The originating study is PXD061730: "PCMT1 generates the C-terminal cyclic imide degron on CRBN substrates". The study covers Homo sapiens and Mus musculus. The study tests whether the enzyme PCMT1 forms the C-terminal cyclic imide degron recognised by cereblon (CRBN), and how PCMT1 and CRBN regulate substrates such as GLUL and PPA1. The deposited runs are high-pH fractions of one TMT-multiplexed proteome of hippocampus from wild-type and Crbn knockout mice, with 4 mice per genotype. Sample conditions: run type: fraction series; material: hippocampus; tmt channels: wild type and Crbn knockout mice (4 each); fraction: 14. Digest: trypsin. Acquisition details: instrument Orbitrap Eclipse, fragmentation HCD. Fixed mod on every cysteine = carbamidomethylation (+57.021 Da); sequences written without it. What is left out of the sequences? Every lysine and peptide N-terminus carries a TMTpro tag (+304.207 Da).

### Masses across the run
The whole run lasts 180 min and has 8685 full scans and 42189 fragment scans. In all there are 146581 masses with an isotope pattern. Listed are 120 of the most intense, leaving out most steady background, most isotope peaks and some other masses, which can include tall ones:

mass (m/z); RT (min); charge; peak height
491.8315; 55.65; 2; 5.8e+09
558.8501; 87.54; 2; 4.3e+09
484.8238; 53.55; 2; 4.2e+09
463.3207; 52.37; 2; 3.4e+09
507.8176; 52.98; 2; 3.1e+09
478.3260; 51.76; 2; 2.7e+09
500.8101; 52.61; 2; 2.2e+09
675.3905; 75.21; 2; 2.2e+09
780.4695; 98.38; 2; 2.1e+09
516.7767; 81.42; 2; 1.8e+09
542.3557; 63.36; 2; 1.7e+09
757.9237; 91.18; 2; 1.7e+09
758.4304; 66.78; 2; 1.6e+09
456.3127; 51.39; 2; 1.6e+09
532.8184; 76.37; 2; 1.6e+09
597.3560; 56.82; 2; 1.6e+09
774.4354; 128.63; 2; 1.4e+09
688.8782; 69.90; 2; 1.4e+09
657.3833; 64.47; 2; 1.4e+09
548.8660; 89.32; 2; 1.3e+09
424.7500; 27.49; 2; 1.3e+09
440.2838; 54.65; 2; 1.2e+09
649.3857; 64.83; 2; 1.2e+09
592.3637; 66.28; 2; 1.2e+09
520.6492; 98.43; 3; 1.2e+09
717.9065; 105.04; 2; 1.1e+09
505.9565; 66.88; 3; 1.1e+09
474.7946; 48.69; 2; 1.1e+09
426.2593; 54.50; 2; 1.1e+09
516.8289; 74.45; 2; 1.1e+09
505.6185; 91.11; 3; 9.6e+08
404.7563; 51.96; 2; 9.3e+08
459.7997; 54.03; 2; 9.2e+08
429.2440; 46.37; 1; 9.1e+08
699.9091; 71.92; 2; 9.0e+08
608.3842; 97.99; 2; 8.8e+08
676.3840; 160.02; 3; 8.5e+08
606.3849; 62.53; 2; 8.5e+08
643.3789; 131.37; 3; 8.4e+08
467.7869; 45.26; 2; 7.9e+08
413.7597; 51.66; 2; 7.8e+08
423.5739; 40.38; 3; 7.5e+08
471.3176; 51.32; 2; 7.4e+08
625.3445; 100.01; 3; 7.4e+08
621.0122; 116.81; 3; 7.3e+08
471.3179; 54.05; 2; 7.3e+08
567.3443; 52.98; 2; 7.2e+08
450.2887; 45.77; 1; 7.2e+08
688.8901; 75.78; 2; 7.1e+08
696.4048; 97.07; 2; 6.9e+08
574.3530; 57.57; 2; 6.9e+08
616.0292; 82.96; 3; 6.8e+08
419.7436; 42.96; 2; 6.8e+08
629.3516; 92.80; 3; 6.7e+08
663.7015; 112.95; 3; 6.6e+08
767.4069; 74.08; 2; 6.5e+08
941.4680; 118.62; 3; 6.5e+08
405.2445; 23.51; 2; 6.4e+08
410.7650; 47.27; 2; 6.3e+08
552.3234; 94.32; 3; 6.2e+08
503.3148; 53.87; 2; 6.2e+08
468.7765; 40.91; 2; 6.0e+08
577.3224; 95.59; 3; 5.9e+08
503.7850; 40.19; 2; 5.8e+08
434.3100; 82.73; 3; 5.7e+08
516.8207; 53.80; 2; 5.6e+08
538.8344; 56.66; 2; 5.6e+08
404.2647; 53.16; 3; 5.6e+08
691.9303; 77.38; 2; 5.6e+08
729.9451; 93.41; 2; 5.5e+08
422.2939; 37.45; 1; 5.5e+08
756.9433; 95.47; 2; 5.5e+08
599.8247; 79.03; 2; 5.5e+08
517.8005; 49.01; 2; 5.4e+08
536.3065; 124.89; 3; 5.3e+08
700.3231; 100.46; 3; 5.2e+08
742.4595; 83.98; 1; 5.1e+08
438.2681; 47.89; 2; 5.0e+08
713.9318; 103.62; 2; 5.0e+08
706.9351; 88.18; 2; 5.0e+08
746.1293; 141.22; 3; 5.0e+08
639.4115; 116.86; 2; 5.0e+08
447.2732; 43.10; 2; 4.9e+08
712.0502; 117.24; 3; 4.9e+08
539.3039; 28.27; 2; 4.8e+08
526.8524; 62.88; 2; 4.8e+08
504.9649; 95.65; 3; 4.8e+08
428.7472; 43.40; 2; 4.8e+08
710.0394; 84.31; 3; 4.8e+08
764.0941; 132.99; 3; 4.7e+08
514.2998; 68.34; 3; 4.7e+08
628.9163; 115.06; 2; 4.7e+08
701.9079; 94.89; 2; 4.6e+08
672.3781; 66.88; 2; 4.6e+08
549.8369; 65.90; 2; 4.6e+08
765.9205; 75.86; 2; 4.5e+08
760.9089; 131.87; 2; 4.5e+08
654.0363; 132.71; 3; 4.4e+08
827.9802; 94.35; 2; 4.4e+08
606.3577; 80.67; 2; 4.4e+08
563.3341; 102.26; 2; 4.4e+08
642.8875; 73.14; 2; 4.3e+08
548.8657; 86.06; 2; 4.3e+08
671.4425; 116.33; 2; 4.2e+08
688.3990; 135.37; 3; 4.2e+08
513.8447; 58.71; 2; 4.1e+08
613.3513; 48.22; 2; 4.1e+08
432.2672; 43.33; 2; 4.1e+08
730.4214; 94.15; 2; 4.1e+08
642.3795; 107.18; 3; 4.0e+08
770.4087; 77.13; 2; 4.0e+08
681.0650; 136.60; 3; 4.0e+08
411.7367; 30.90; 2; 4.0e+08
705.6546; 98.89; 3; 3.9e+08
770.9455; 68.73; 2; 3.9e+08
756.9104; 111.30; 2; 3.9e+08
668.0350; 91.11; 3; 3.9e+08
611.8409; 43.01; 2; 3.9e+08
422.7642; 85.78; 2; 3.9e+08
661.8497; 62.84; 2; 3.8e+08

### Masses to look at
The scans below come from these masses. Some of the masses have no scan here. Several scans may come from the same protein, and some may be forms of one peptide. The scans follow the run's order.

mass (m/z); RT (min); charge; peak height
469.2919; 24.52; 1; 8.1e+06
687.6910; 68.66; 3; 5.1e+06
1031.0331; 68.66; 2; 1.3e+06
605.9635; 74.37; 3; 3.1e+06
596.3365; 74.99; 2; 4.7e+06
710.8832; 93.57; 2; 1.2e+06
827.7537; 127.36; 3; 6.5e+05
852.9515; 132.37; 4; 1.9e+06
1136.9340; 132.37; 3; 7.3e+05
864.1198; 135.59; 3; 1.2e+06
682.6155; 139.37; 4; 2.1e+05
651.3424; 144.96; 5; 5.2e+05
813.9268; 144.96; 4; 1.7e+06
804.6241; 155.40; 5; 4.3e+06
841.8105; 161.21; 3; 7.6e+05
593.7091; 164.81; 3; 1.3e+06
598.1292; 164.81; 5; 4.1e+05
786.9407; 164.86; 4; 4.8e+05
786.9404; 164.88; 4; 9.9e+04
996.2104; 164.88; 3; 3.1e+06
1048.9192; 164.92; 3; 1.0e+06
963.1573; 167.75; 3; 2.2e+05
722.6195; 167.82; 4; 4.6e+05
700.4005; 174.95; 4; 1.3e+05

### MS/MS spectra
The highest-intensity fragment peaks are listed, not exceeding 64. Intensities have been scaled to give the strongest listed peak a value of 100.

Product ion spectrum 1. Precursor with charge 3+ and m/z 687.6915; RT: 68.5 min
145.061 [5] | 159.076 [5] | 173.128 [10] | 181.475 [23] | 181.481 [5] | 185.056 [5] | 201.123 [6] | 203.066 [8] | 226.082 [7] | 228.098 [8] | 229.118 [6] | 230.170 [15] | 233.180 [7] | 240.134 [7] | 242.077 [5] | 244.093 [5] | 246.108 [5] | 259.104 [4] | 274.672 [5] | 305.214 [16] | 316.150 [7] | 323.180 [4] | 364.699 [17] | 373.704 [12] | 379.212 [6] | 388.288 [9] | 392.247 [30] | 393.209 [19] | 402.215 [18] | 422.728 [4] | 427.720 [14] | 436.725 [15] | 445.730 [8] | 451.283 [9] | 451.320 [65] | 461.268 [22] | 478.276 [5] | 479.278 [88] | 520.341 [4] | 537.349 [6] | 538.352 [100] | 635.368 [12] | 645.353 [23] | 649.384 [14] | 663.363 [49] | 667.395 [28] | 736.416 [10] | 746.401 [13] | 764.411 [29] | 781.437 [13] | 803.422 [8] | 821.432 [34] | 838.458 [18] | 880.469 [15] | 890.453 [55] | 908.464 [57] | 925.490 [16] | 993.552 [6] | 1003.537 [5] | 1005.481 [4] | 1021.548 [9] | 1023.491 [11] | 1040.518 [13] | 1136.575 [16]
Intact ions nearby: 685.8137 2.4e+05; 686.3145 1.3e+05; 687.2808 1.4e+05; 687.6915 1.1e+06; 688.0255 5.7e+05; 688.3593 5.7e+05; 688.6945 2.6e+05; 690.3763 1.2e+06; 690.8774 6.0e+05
Rank 1: SSPSTGSLDSGNESK
ID confidence: confident, 99%
Assignments:
145.061: internal GS
159.076: internal TG
173.128: internal SL-CO
185.056: internal DS-H2O
201.123: internal SL
203.066: internal DS
226.082: internal NE-H2O
228.098: internal STG-H2O
229.118: internal LD
244.093: internal NE
246.108: internal STG
259.104: internal SGN
305.214: whole tag
316.150: internal SLD
392.247: b(1)
451.283: a(2)
451.320: y(1)
461.268: b(2)-H2O
479.278: b(2)
520.341: y(2)-H2O
538.352: y(2)
635.368: a(4)
645.353: b(4)-H2O
649.384: y(3)-H2O
663.363: b(4)
667.395: y(3)
736.416: a(5)
746.401: b(5)-H2O
764.411: b(5)
781.437: y(4)
803.422: b(6)-H2O
821.432: b(6)
838.458: y(5)
880.469: a(7)
890.453: b(7)-H2O
908.464: b(7)
925.490: y(6)
993.552: a(8)
1003.537: b(8)-H2O
1021.548: b(8)
1023.491: y(7)-NH3
1040.518: y(7)
1136.575: b(9)

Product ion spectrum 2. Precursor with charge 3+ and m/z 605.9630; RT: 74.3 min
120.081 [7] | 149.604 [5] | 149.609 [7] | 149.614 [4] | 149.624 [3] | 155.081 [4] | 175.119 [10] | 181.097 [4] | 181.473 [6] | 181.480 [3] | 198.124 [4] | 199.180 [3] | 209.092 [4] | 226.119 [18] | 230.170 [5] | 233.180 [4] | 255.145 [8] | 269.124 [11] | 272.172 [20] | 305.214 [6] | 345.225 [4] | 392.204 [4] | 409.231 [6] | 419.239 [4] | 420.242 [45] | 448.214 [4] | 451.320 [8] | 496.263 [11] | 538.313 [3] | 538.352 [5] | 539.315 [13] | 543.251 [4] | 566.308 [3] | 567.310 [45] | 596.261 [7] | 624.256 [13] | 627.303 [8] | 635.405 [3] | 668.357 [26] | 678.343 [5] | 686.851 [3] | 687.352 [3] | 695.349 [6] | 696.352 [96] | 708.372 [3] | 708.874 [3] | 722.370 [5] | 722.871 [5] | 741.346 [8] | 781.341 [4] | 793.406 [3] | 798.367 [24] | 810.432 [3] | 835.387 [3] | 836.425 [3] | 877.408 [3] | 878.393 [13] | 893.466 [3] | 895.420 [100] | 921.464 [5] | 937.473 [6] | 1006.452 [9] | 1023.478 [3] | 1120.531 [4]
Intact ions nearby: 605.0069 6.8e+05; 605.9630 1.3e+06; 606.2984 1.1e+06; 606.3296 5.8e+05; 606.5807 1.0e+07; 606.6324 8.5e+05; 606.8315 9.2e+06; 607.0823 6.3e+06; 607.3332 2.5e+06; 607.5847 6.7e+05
Rank 1: DFEPQPGNMSHPR
ID confidence: confident, 99%
Assignments:
120.081: F immonium
155.081: internal PG
175.119: y(1)
198.124: internal PQ-CO
226.119: internal PQ
255.145: y(2)-NH3
269.124: internal PGN
272.172: y(2)
305.214: whole tag
392.204: y(3)-NH3
409.231: y(3)
420.242: b(1)
448.214: y(8)^2
496.263: y(4)
539.315: a(2)
567.310: b(2)
624.256: internal PGNMSH
627.303: y(5)
668.357: a(3)
678.343: b(3)-H2O
696.352: b(3)
741.346: y(6)
781.341: y(7)-NH3
793.406: b(4)
798.367: y(7)
877.408: y(8)-H2O
878.393: y(8)-NH3
893.466: a(5)
895.420: y(8)
921.464: b(5)
1006.452: y(9)-NH3
1023.478: y(9)
1120.531: y(10)

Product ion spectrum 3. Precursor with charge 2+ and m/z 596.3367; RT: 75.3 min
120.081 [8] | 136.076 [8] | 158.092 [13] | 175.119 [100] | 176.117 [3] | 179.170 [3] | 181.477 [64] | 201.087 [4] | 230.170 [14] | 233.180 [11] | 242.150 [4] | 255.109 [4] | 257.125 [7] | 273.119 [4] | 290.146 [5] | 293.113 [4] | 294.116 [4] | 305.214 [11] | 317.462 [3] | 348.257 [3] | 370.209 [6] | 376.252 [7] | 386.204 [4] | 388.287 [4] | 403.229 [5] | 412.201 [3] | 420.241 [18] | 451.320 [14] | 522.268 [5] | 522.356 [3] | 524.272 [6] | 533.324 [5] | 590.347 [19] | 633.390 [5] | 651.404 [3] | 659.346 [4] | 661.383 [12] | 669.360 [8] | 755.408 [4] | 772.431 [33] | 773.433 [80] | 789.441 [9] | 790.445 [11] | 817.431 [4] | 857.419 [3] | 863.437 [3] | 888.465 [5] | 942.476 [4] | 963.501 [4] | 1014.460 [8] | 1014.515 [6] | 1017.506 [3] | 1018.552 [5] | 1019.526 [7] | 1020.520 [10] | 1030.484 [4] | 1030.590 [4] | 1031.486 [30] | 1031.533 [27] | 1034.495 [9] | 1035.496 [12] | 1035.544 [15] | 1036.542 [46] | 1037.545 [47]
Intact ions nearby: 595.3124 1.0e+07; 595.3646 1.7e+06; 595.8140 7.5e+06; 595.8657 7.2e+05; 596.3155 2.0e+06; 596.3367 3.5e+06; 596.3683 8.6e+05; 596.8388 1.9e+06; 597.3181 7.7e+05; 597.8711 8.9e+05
Rank 1: DLGAQLDR
ID confidence: confident, 99%
Assignments:
158.092: y(1)-NH3
175.119: y(1)
242.150: internal LGA
257.125: internal GAQ
273.119: y(2)-NH3
290.146: y(2)
305.214: whole tag
370.209: internal LGAQ
386.204: y(3)-NH3
403.229: y(3)
420.241: b(1)
533.324: b(2)
590.347: b(3)
633.390: a(4)
659.346: y(6)
661.383: b(4)
755.408: y(7)-NH3
772.431: y(7)
789.441: b(5)

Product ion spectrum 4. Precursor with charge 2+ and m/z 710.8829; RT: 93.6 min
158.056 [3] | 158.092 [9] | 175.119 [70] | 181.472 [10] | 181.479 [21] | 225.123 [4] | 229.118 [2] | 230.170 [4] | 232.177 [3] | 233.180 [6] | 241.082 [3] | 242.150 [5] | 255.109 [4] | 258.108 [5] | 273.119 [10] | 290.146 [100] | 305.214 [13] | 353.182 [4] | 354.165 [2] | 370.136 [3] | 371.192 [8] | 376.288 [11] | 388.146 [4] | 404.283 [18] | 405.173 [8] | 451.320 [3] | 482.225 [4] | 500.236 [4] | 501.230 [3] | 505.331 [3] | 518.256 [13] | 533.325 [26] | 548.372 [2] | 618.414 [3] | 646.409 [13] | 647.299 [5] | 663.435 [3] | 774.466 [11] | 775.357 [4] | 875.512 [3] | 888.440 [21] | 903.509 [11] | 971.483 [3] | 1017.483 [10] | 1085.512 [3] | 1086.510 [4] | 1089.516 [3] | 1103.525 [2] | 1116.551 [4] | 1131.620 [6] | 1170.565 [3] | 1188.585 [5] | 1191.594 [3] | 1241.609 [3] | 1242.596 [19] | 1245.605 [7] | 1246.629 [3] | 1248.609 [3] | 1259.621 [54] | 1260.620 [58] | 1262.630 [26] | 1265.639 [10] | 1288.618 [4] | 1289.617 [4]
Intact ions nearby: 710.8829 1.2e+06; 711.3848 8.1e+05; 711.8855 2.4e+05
Rank 1: VELQELN(deam)DR
ID confidence: confident, 99%
Assignments:
158.092: y(1)-NH3
175.119: y(1)
229.118: internal LN(deam)
242.150: internal LQ
258.108: internal QE
273.119: y(2)-NH3
290.146: y(2)
305.214: whole tag
353.182: internal ELQ-H2O
371.192: internal ELQ
376.288: a(1)
388.146: y(3)-NH3
404.283: b(1)
405.173: y(3)
500.236: y(8)-H2O^2
501.230: y(4)-NH3
505.331: a(2)
518.256: y(4)
533.325: b(2)
618.414: a(3)
646.409: b(3)
647.299: y(5)
774.466: b(4)
775.357: y(6)
875.512: a(5)
888.440: y(7)
903.509: b(5)
1017.483: y(8)
1131.620: b(7)

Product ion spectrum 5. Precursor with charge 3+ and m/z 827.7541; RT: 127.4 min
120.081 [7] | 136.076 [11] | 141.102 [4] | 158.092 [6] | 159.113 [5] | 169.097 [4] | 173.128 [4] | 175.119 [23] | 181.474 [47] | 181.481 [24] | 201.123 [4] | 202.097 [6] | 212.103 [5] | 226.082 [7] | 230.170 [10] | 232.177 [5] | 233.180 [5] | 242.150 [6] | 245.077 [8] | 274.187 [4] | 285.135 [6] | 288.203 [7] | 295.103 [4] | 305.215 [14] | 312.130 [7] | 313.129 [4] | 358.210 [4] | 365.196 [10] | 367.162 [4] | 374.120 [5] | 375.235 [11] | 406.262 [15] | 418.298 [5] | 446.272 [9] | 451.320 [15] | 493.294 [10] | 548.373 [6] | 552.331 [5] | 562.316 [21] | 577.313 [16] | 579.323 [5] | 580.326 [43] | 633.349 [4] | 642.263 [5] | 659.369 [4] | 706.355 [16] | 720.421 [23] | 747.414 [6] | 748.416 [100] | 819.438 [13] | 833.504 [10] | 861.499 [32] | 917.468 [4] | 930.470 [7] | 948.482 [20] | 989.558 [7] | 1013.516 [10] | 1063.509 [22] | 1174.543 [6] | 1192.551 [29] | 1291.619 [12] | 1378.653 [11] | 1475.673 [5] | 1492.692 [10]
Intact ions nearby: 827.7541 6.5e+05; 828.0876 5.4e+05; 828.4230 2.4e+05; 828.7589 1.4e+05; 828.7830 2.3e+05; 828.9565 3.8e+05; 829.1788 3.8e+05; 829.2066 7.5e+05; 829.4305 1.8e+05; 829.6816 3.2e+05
Rank 1: TSSPAIQNSVEDELEMATVR
ID confidence: confident, 99%
Assignments:
141.102: internal PA-CO
158.092: y(1)-NH3
169.097: internal PA
173.128: internal TV-CO
175.119: y(1)
201.123: internal TV
242.150: internal IQ
245.077: internal ED
274.187: y(2)
305.215: whole tag
358.210: y(3)-NH3
374.120: internal EDE
375.235: y(3)
406.262: b(1)
446.272: y(4)
493.294: b(2)
552.331: a(3)
562.316: b(3)-H2O
577.313: y(5)
580.326: b(3)
659.369: b(4)-H2O
706.355: y(6)
720.421: a(5)
748.416: b(5)
819.438: y(7)
833.504: a(6)
861.499: b(6)
930.470: y(8)-H2O
948.482: y(8)
989.558: b(7)
1063.509: y(9)
1174.543: y(10)-H2O
1192.551: y(10)
1291.619: y(11)
1378.653: y(12)
1475.673: y(13)-NH3
1492.692: y(13)

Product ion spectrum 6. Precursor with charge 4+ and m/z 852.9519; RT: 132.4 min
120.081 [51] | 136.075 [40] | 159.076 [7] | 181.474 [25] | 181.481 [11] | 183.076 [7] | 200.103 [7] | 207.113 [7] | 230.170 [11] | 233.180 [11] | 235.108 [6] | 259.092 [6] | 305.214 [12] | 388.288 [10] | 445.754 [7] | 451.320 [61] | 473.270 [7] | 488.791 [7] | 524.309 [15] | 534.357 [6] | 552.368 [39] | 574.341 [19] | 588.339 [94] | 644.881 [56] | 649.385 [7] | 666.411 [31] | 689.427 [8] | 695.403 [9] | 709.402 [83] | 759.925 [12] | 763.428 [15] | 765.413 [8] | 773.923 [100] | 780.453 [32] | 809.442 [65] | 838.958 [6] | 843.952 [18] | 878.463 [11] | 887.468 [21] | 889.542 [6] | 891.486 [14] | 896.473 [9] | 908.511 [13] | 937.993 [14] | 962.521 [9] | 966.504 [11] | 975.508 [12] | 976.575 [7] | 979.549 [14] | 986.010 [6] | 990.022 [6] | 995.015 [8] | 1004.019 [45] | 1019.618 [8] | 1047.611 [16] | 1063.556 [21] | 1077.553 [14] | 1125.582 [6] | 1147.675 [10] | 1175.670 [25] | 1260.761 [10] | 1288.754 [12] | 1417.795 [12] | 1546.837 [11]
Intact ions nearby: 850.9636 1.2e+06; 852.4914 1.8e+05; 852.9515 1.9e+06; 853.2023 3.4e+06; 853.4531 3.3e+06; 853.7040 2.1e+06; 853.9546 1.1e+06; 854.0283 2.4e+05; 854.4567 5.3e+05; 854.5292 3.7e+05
Rank 1: RVESISAQLEEASSTGGFLYAQNNTK
ID confidence: confident, 99%
Assignments:
120.081: F immonium
136.075: Y immonium
159.076: internal SA
200.103: internal AQ
207.113: internal YA-CO
235.108: internal YA
259.092: internal EE
305.214: whole tag
445.754: y(5)-H2O^2
451.320: y(1)
488.791: b(6)^2
524.309: b(7)^2
534.357: y(2)-H2O
552.368: y(2)
588.339: b(8)^2
644.881: b(9)^2
649.385: y(3)-NH3
666.411: y(3)
689.427: b(3)
709.402: b(10)^2
763.428: y(4)-NH3
765.413: b(11)-NH3^2
773.923: b(11)^2
780.453: y(4)
809.442: b(12)^2
843.952: b(13)-H2O^2
887.468: b(14)-H2O^2
889.542: b(5)
891.486: y(5)-NH3
896.473: b(14)^2
908.511: y(5)
937.993: b(15)-H2O^2
962.521: y(6)-NH3
966.504: b(16)-H2O^2
975.508: b(16)^2
976.575: b(6)
979.549: y(6)
995.015: b(17)-H2O^2
1004.019: b(17)^2
1019.618: a(7)
1047.611: b(7)
1077.553: b(18)^2
1125.582: y(7)-NH3
1147.675: a(8)
1175.670: b(8)
1260.761: a(9)
1288.754: b(9)
1417.795: b(10)
1546.837: b(11)

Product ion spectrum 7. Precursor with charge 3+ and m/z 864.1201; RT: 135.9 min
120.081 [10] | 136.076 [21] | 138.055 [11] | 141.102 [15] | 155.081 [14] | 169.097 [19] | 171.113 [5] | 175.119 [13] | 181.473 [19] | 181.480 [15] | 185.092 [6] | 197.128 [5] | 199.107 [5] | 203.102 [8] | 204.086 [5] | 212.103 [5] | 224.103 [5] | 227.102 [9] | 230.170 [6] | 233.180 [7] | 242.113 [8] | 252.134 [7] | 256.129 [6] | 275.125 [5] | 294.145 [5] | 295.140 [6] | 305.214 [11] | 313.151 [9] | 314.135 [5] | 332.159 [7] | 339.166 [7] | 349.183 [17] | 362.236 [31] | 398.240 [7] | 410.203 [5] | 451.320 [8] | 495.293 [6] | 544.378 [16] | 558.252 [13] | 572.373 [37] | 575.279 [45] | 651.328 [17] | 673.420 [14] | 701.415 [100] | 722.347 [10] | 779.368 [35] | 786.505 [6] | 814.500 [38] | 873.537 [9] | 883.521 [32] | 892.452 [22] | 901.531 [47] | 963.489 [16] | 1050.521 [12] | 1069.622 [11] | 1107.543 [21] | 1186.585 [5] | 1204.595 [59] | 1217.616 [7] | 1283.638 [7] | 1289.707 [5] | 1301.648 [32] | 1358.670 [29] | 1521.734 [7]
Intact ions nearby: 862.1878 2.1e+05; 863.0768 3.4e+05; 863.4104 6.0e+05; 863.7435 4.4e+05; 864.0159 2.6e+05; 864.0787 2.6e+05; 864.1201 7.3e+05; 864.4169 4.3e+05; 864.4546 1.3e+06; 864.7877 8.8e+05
Rank 1: GPLELSPAYGPPGSALGFPESSR
ID confidence: confident, 99%
Assignments:
120.081: F immonium
136.076: Y immonium
141.102: internal PA-CO
155.081: internal GP
169.097: internal PA
171.113: internal LG
175.119: y(1)
185.092: internal SP
199.107: internal PE-CO
224.103: internal PGS-H2O
227.102: internal PE
242.113: internal PGS
252.134: internal GPP
256.129: internal SPA
305.214: whole tag
313.151: internal PGSA
314.135: internal PES
332.159: y(3)-NH3
339.166: internal PPGS
349.183: y(3)
362.236: b(1)
410.203: internal PPGSA
544.378: a(3)
558.252: y(5)-NH3
572.373: b(3)
575.279: y(5)
651.328: y(13)^2
673.420: a(4)
701.415: b(4)
722.347: y(6)
779.368: y(7)
786.505: a(5)
814.500: b(5)
873.537: a(6)
883.521: b(6)-H2O
892.452: y(8)
901.531: b(6)
963.489: y(9)
1050.521: y(10)
1069.622: b(8)
1107.543: y(11)
1186.585: y(12)-H2O
1204.595: y(12)
1283.638: y(13)-H2O
1289.707: b(10)
1301.648: y(13)
1358.670: y(14)
1521.734: y(15)

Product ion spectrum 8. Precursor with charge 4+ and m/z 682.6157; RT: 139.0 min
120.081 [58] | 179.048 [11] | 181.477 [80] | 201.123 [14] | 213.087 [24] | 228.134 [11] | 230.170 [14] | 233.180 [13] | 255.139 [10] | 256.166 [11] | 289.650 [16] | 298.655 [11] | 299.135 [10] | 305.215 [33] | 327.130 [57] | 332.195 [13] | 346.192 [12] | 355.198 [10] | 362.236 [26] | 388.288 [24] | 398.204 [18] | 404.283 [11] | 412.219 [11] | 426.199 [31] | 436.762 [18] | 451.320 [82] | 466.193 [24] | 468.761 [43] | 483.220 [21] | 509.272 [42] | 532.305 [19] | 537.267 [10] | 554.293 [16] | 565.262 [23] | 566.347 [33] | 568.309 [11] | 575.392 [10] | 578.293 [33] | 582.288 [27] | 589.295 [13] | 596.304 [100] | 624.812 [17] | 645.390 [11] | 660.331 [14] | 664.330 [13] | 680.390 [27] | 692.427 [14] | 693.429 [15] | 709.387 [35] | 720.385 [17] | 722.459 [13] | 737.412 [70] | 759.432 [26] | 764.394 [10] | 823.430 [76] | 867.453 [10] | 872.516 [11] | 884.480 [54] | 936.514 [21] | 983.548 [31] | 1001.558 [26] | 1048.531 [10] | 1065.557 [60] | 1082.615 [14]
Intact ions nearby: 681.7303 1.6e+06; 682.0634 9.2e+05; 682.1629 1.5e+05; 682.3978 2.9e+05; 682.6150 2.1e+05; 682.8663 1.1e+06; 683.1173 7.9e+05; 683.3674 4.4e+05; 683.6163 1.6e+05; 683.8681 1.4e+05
Rank 1: no confident match

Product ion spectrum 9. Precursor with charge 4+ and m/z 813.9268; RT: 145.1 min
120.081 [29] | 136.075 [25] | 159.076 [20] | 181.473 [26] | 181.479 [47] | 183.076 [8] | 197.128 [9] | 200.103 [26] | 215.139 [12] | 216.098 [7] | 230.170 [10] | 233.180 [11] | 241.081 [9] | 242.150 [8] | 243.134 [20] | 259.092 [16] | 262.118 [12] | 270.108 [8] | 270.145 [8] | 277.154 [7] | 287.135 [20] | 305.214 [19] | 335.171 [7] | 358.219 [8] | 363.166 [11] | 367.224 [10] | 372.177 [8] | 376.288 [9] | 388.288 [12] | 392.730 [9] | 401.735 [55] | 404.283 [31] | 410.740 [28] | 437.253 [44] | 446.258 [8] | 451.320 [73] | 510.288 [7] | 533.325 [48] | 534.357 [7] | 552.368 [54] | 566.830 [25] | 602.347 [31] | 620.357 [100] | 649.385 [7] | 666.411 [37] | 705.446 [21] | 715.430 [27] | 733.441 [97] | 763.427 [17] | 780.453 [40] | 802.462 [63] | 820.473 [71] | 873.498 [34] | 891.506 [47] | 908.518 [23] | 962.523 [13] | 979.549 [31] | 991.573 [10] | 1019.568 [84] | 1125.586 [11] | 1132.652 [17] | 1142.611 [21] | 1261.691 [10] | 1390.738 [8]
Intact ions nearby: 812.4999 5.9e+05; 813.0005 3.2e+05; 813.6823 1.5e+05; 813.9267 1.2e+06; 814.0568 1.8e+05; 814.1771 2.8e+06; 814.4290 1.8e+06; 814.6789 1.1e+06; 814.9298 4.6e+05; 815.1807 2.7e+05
Compared with scan 6, this peptide measures about 156.10 Da lighter. Recurring here: scan 6's y(1), y(2), y(3), y(4), y(5) and y(6). Shifted by that mass: scan 6's b(3) to 533.325 (b(2) here), b(5) to 733.441 (b(4) here), b(6) to 820.473 (b(5) here), b(7) to 891.506 (b(6) here), b(8) to 1019.568 (b(7) here).
Rank 1: VESISAQLEEASSTGGFLYAQNNTK
ID confidence: confident, 99%
Assignments:
120.081: F immonium
136.075: Y immonium
159.076: internal SA
200.103: internal AQ
215.139: internal LE-CO
216.098: internal NT
241.081: internal EE-H2O
242.150: internal QL
243.134: internal LE
259.092: internal EE
262.118: internal GGF
277.154: internal LY
287.135: internal SAQ
305.214: whole tag
363.166: internal YAQ
372.177: internal LEE
376.288: a(1)
404.283: b(1)
451.320: y(1)
533.325: b(2)
534.357: y(2)-H2O
552.368: y(2)
602.347: b(3)-H2O
620.357: b(3)
649.385: y(3)-NH3
666.411: y(3)
705.446: a(4)
715.430: b(4)-H2O
733.441: b(4)
763.427: y(4)-NH3
780.453: y(4)
802.462: b(5)-H2O
820.473: b(5)
873.498: b(6)-H2O
891.506: b(6)
908.518: y(5)
962.523: y(6)-NH3
979.549: y(6)
991.573: a(7)
1019.568: b(7)
1125.586: y(7)-NH3
1132.652: b(8)
1142.611: y(7)
1261.691: b(9)
1390.738: b(10)

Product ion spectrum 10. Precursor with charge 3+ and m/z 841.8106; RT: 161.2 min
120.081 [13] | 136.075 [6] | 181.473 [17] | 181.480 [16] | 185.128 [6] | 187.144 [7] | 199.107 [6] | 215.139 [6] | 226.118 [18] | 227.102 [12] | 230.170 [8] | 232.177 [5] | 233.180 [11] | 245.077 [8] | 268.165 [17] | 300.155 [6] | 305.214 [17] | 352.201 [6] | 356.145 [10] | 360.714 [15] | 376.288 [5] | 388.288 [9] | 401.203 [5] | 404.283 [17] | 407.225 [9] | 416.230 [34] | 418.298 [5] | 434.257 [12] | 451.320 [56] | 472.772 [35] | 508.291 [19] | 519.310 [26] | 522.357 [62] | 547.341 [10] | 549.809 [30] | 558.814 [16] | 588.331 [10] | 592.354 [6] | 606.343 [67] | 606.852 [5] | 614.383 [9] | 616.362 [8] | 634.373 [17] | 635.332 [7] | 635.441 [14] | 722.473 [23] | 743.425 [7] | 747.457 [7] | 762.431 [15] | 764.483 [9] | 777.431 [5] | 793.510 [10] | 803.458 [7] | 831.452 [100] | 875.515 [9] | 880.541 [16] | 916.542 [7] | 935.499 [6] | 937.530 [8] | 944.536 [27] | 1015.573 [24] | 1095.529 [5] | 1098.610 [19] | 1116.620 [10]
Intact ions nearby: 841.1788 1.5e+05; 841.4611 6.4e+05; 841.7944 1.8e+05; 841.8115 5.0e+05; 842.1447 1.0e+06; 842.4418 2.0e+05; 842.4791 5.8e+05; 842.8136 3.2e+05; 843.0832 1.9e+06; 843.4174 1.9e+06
Rank 1: VDSPQLATLADEVSASLAK
ID confidence: confident, 99%
Assignments:
185.128: internal LA
187.144: internal TL-CO
215.139: internal TL
226.118: internal PQ
245.077: internal DE
300.155: internal LAD
305.214: whole tag
376.288: a(1)
401.203: internal TLAD
404.283: b(1)
451.320: y(1)
519.310: b(2)
522.357: y(2)
588.331: b(3)-H2O
606.343: b(3)
635.441: y(3)
722.473: y(4)
793.510: y(5)
803.458: a(5)
831.452: b(5)
880.541: y(6)
916.542: a(6)
944.536: b(6)
1015.573: b(7)
1098.610: b(8)-H2O
1116.620: b(8)

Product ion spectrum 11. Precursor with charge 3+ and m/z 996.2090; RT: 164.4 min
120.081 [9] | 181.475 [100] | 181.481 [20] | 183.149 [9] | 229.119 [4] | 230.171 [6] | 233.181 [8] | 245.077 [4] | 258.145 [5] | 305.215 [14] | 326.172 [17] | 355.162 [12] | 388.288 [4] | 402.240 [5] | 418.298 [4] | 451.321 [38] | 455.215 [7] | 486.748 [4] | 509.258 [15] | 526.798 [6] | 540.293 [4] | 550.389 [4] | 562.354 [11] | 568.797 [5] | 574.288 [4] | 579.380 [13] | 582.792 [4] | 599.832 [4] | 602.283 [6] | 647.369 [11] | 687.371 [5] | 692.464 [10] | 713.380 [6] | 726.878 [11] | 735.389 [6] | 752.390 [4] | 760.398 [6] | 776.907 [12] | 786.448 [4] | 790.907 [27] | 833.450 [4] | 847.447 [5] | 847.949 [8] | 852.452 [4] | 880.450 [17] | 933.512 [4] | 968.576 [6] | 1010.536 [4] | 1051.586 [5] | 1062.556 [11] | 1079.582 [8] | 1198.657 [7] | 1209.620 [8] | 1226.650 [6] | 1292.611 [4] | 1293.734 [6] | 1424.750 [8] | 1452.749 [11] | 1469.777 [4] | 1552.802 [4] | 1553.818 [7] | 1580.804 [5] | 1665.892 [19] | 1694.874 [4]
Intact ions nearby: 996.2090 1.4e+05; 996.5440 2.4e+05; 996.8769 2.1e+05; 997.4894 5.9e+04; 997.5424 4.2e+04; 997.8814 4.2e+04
Rank 1: INDRFEFPEQLPLDEFLQK
ID confidence: confident, 99%
Assignments:
120.081: F immonium
305.215: whole tag
326.172: internal PLD
355.162: internal PEQ
402.240: b(4)^2
418.298: b(1)
451.321: y(1)
455.215: internal PLDE
540.293: b(6)^2
562.354: y(2)-NH3
579.380: y(2)
602.283: internal PLDEF
647.369: b(3)
692.464: y(3)
726.878: b(9)^2
786.448: b(4)-NH3
790.907: b(10)^2
847.447: b(11)^2
847.949: b(11)^2+i
933.512: b(5)-NH3
968.576: y(5)
1010.536: y(14)-NH3^2
1051.586: a(6)
1062.556: b(6)-NH3
1079.582: b(6)
1198.657: a(7)
1209.620: b(7)-NH3
1226.650: b(7)
1293.734: y(8)
1424.750: a(9)
1452.749: b(9)
1552.802: a(10)
1553.818: a(10)+i
1580.804: b(10)

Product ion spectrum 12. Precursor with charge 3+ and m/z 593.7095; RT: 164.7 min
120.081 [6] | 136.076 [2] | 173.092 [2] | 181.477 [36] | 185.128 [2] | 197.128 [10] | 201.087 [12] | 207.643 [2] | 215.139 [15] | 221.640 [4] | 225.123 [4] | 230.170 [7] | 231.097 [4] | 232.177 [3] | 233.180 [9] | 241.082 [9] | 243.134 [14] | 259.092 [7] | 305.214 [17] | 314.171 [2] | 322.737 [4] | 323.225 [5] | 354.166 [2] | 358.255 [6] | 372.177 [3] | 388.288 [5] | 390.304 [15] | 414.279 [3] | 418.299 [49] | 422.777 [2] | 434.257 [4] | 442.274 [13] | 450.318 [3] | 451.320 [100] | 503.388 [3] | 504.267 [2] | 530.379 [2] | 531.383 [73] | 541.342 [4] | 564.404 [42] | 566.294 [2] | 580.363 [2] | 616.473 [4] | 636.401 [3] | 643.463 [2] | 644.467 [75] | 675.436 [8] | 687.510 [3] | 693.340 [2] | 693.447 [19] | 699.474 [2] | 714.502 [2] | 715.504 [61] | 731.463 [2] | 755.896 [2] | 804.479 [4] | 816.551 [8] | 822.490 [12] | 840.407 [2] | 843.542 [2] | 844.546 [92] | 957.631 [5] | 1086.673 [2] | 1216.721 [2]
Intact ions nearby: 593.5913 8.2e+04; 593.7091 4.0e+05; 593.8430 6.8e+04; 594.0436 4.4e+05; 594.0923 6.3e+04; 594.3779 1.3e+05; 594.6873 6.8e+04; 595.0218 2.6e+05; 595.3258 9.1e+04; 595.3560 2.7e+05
Rank 1: ILLAELEQ(deam)LK
ID confidence: confident, 99%
Assignments:
173.092: internal AE-CO
185.128: internal LA
201.087: internal AE
215.139: internal EL-CO
225.123: internal EL-H2O
231.097: internal EQ(deam)-CO
241.082: internal EQ(deam)-H2O
243.134: internal EL
259.092: internal EQ(deam)
305.214: whole tag
314.171: internal LAE
354.166: internal ELE-H2O
372.177: internal ELE
390.304: a(1)
418.299: b(1)
451.320: y(1)
503.388: a(2)
531.383: b(2)
564.404: y(2)
616.473: a(3)
644.467: b(3)
675.436: y(3)-H2O
687.510: a(4)
693.447: y(3)
715.504: b(4)
804.479: y(4)-H2O
816.551: a(5)
822.490: y(4)
844.546: b(5)
957.631: b(6)
1086.673: b(7)

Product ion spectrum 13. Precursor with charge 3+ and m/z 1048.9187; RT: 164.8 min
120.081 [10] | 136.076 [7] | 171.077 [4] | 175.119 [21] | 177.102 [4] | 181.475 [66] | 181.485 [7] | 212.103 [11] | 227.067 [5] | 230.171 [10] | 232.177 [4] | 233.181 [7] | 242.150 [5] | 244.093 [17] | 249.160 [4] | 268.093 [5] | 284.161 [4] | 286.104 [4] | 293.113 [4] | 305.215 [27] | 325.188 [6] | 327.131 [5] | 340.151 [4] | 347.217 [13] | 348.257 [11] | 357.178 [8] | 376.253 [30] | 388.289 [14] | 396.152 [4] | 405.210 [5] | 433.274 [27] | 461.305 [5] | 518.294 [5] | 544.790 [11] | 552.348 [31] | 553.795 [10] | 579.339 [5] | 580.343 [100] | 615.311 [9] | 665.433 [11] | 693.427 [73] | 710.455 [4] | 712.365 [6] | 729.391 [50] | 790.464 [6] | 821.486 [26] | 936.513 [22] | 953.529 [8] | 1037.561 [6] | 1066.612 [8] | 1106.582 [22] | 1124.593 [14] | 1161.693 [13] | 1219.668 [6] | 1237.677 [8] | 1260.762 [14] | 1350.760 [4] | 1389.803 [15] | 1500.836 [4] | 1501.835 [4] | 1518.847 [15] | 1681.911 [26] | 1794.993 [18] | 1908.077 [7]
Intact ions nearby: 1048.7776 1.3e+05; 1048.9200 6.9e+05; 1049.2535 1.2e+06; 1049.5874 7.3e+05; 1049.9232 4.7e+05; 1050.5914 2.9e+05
Rank 1: AGFIQDTSLILYEEVKPNLTER
ID confidence: confident, 99%
Assignments:
120.081: F immonium
136.076: Y immonium
175.119: y(1)
212.103: internal PN
242.150: internal IQ
244.093: internal QD
293.113: internal YE
305.215: whole tag
325.188: internal PNL
348.257: a(1)
357.178: internal IQD
376.253: b(1)
405.210: y(3)
433.274: b(2)
518.294: y(4)
552.348: a(3)
580.343: b(3)
615.311: y(5)-NH3
665.433: a(4)
693.427: b(4)
712.365: y(6)-NH3
729.391: y(6)
790.464: internal EEVK
821.486: b(5)
936.513: b(6)
1037.561: b(7)
1106.582: b(8)-H2O
1124.593: b(8)
1161.693: y(7)
1219.668: b(9)-H2O
1237.677: b(9)
1260.762: y(8)
1350.760: b(10)
1389.803: y(9)
1500.836: y(10)-H2O
1501.835: y(10)-H2O+i
1518.847: y(10)
1681.911: y(11)
1794.993: y(12)
1908.077: y(13)

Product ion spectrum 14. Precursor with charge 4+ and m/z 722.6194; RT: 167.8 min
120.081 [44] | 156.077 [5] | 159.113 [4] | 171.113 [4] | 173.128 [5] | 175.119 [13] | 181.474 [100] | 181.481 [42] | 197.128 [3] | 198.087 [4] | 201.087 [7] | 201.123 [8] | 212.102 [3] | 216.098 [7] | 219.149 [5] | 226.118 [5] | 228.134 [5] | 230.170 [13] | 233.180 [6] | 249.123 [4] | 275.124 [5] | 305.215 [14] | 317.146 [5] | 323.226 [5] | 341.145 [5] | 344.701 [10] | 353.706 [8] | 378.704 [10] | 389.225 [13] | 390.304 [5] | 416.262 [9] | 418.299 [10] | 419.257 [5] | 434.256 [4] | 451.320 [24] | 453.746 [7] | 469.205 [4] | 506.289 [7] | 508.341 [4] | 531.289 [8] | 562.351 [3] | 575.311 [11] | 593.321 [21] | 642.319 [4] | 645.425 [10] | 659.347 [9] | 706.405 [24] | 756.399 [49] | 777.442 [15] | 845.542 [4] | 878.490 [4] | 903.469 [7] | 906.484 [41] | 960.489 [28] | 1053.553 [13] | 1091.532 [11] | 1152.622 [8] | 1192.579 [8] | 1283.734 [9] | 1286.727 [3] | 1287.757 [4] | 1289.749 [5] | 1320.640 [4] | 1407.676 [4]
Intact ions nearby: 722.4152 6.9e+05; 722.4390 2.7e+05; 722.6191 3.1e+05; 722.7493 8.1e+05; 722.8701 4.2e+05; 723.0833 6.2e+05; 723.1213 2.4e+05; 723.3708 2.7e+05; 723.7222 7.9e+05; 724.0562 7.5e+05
Rank 1: NSSLAEFVQSLSQTMGFPQDQIR
ID confidence: confident, 99%
Assignments:
120.081: F immonium
173.128: internal SL-CO
175.119: y(1)
198.087: internal QS-H2O
201.087: internal AE
201.123: internal SL
216.098: internal QS
226.118: internal PQ
228.134: internal VQ
305.215: whole tag
317.146: internal SQT
341.145: internal PQD
378.704: y(6)^2
416.262: y(3)
419.257: b(1)
469.205: internal PQDQ
506.289: b(2)
531.289: y(4)
575.311: b(3)-H2O
593.321: b(3)
642.319: y(5)-NH3
659.347: y(5)
706.405: b(4)
756.399: y(6)
777.442: b(5)
878.490: a(6)
903.469: y(7)
906.484: b(6)
960.489: y(8)
1053.553: b(7)
1091.532: y(9)
1152.622: b(8)
1192.579: y(10)
1320.640: y(11)
1407.676: y(12)

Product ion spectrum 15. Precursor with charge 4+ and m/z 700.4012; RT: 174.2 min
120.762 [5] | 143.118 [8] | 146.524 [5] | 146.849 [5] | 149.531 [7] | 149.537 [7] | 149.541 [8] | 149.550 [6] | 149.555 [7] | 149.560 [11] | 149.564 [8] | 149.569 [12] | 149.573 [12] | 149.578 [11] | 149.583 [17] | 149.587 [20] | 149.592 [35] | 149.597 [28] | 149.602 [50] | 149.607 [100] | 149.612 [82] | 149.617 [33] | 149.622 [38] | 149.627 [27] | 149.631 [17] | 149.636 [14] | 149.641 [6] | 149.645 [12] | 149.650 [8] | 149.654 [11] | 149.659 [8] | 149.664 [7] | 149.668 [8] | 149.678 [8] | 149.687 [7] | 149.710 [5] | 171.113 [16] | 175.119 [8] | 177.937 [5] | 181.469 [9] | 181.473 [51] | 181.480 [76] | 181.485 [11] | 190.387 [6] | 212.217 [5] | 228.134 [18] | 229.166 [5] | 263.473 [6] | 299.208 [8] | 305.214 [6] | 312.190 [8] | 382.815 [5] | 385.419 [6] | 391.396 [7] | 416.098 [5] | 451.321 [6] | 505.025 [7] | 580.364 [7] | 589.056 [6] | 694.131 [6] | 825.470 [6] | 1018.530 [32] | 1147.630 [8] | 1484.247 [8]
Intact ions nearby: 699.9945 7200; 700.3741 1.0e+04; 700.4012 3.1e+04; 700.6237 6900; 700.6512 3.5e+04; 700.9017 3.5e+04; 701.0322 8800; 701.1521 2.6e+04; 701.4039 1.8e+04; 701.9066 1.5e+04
Rank 1: not identified

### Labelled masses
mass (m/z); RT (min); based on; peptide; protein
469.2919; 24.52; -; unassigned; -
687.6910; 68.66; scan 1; SSPSTGSLDSGNESK; Acap2
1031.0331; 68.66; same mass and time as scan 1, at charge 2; SSPSTGSLDSGNESK; Acap2
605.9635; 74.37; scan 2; DFEPQPGNMSHPR; Usp7
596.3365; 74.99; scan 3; DLGAQLDR; Acap2
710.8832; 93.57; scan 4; VELQELN(deam)DR; Vim (or a close relative)
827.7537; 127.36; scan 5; TSSPAIQNSVEDELEMATVR; Kcnip4
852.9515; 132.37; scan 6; RVESISAQLEEASSTGGFLYAQNNTK; Kcnip4
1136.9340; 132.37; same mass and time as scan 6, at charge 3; RVESISAQLEEASSTGGFLYAQNNTK; Kcnip4
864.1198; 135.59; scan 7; GPLELSPAYGPPGSALGFPESSR; Sec16a
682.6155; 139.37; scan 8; unassigned; -
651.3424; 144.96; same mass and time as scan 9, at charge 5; VESISAQLEEASSTGGFLYAQNNTK; Kcnip4
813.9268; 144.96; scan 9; VESISAQLEEASSTGGFLYAQNNTK; Kcnip4
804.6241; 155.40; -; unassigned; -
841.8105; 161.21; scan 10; VDSPQLATLADEVSASLAK; Mapt
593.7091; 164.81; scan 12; ILLAELEQ(deam)LK; Vim
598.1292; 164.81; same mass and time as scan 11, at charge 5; INDRFEFPEQLPLDEFLQK; Usp7
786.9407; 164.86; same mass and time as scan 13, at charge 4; AGFIQDTSLILYEEVKPNLTER; Usp7
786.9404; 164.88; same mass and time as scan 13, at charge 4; AGFIQDTSLILYEEVKPNLTER; Usp7
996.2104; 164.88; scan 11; INDRFEFPEQLPLDEFLQK; Usp7
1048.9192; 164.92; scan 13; AGFIQDTSLILYEEVKPNLTER; Usp7
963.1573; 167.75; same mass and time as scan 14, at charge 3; NSSLAEFVQSLSQTMGFPQDQIR; Usp7
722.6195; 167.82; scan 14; NSSLAEFVQSLSQTMGFPQDQIR; Usp7
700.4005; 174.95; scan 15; unassigned; -

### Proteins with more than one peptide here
- Scans 1 and 3: 2 peptides of Arf-GAP with coiled-coil, ANK repeat and PH domain-containing protein 2 (Acap2, Q6ZQK5). These scans cover residues 219-226 and 378-392 of its 770 residues.
- Scans 2, 11, 13 and 14: 4 peptides of Ubiquitin carboxyl-terminal hydrolase 7 (Usp7, Q6A4J8). These scans cover residues 422-440, 600-622, 725-746 and 1063-1075 of its 1103 residues.
- Scans 4 and 12: 2 peptides of Vimentin (Vim, P20152). These scans cover residues 105-113 and 130-139 of its 466 residues. 1 of the peptides could also come from a close relative.
- Scans 5, 6 and 9: 3 peptides of Kv channel-interacting protein 4 (Kcnip4, Q6PHZ8). These scans cover residues 5-30 and 48-67 of its 250 residues.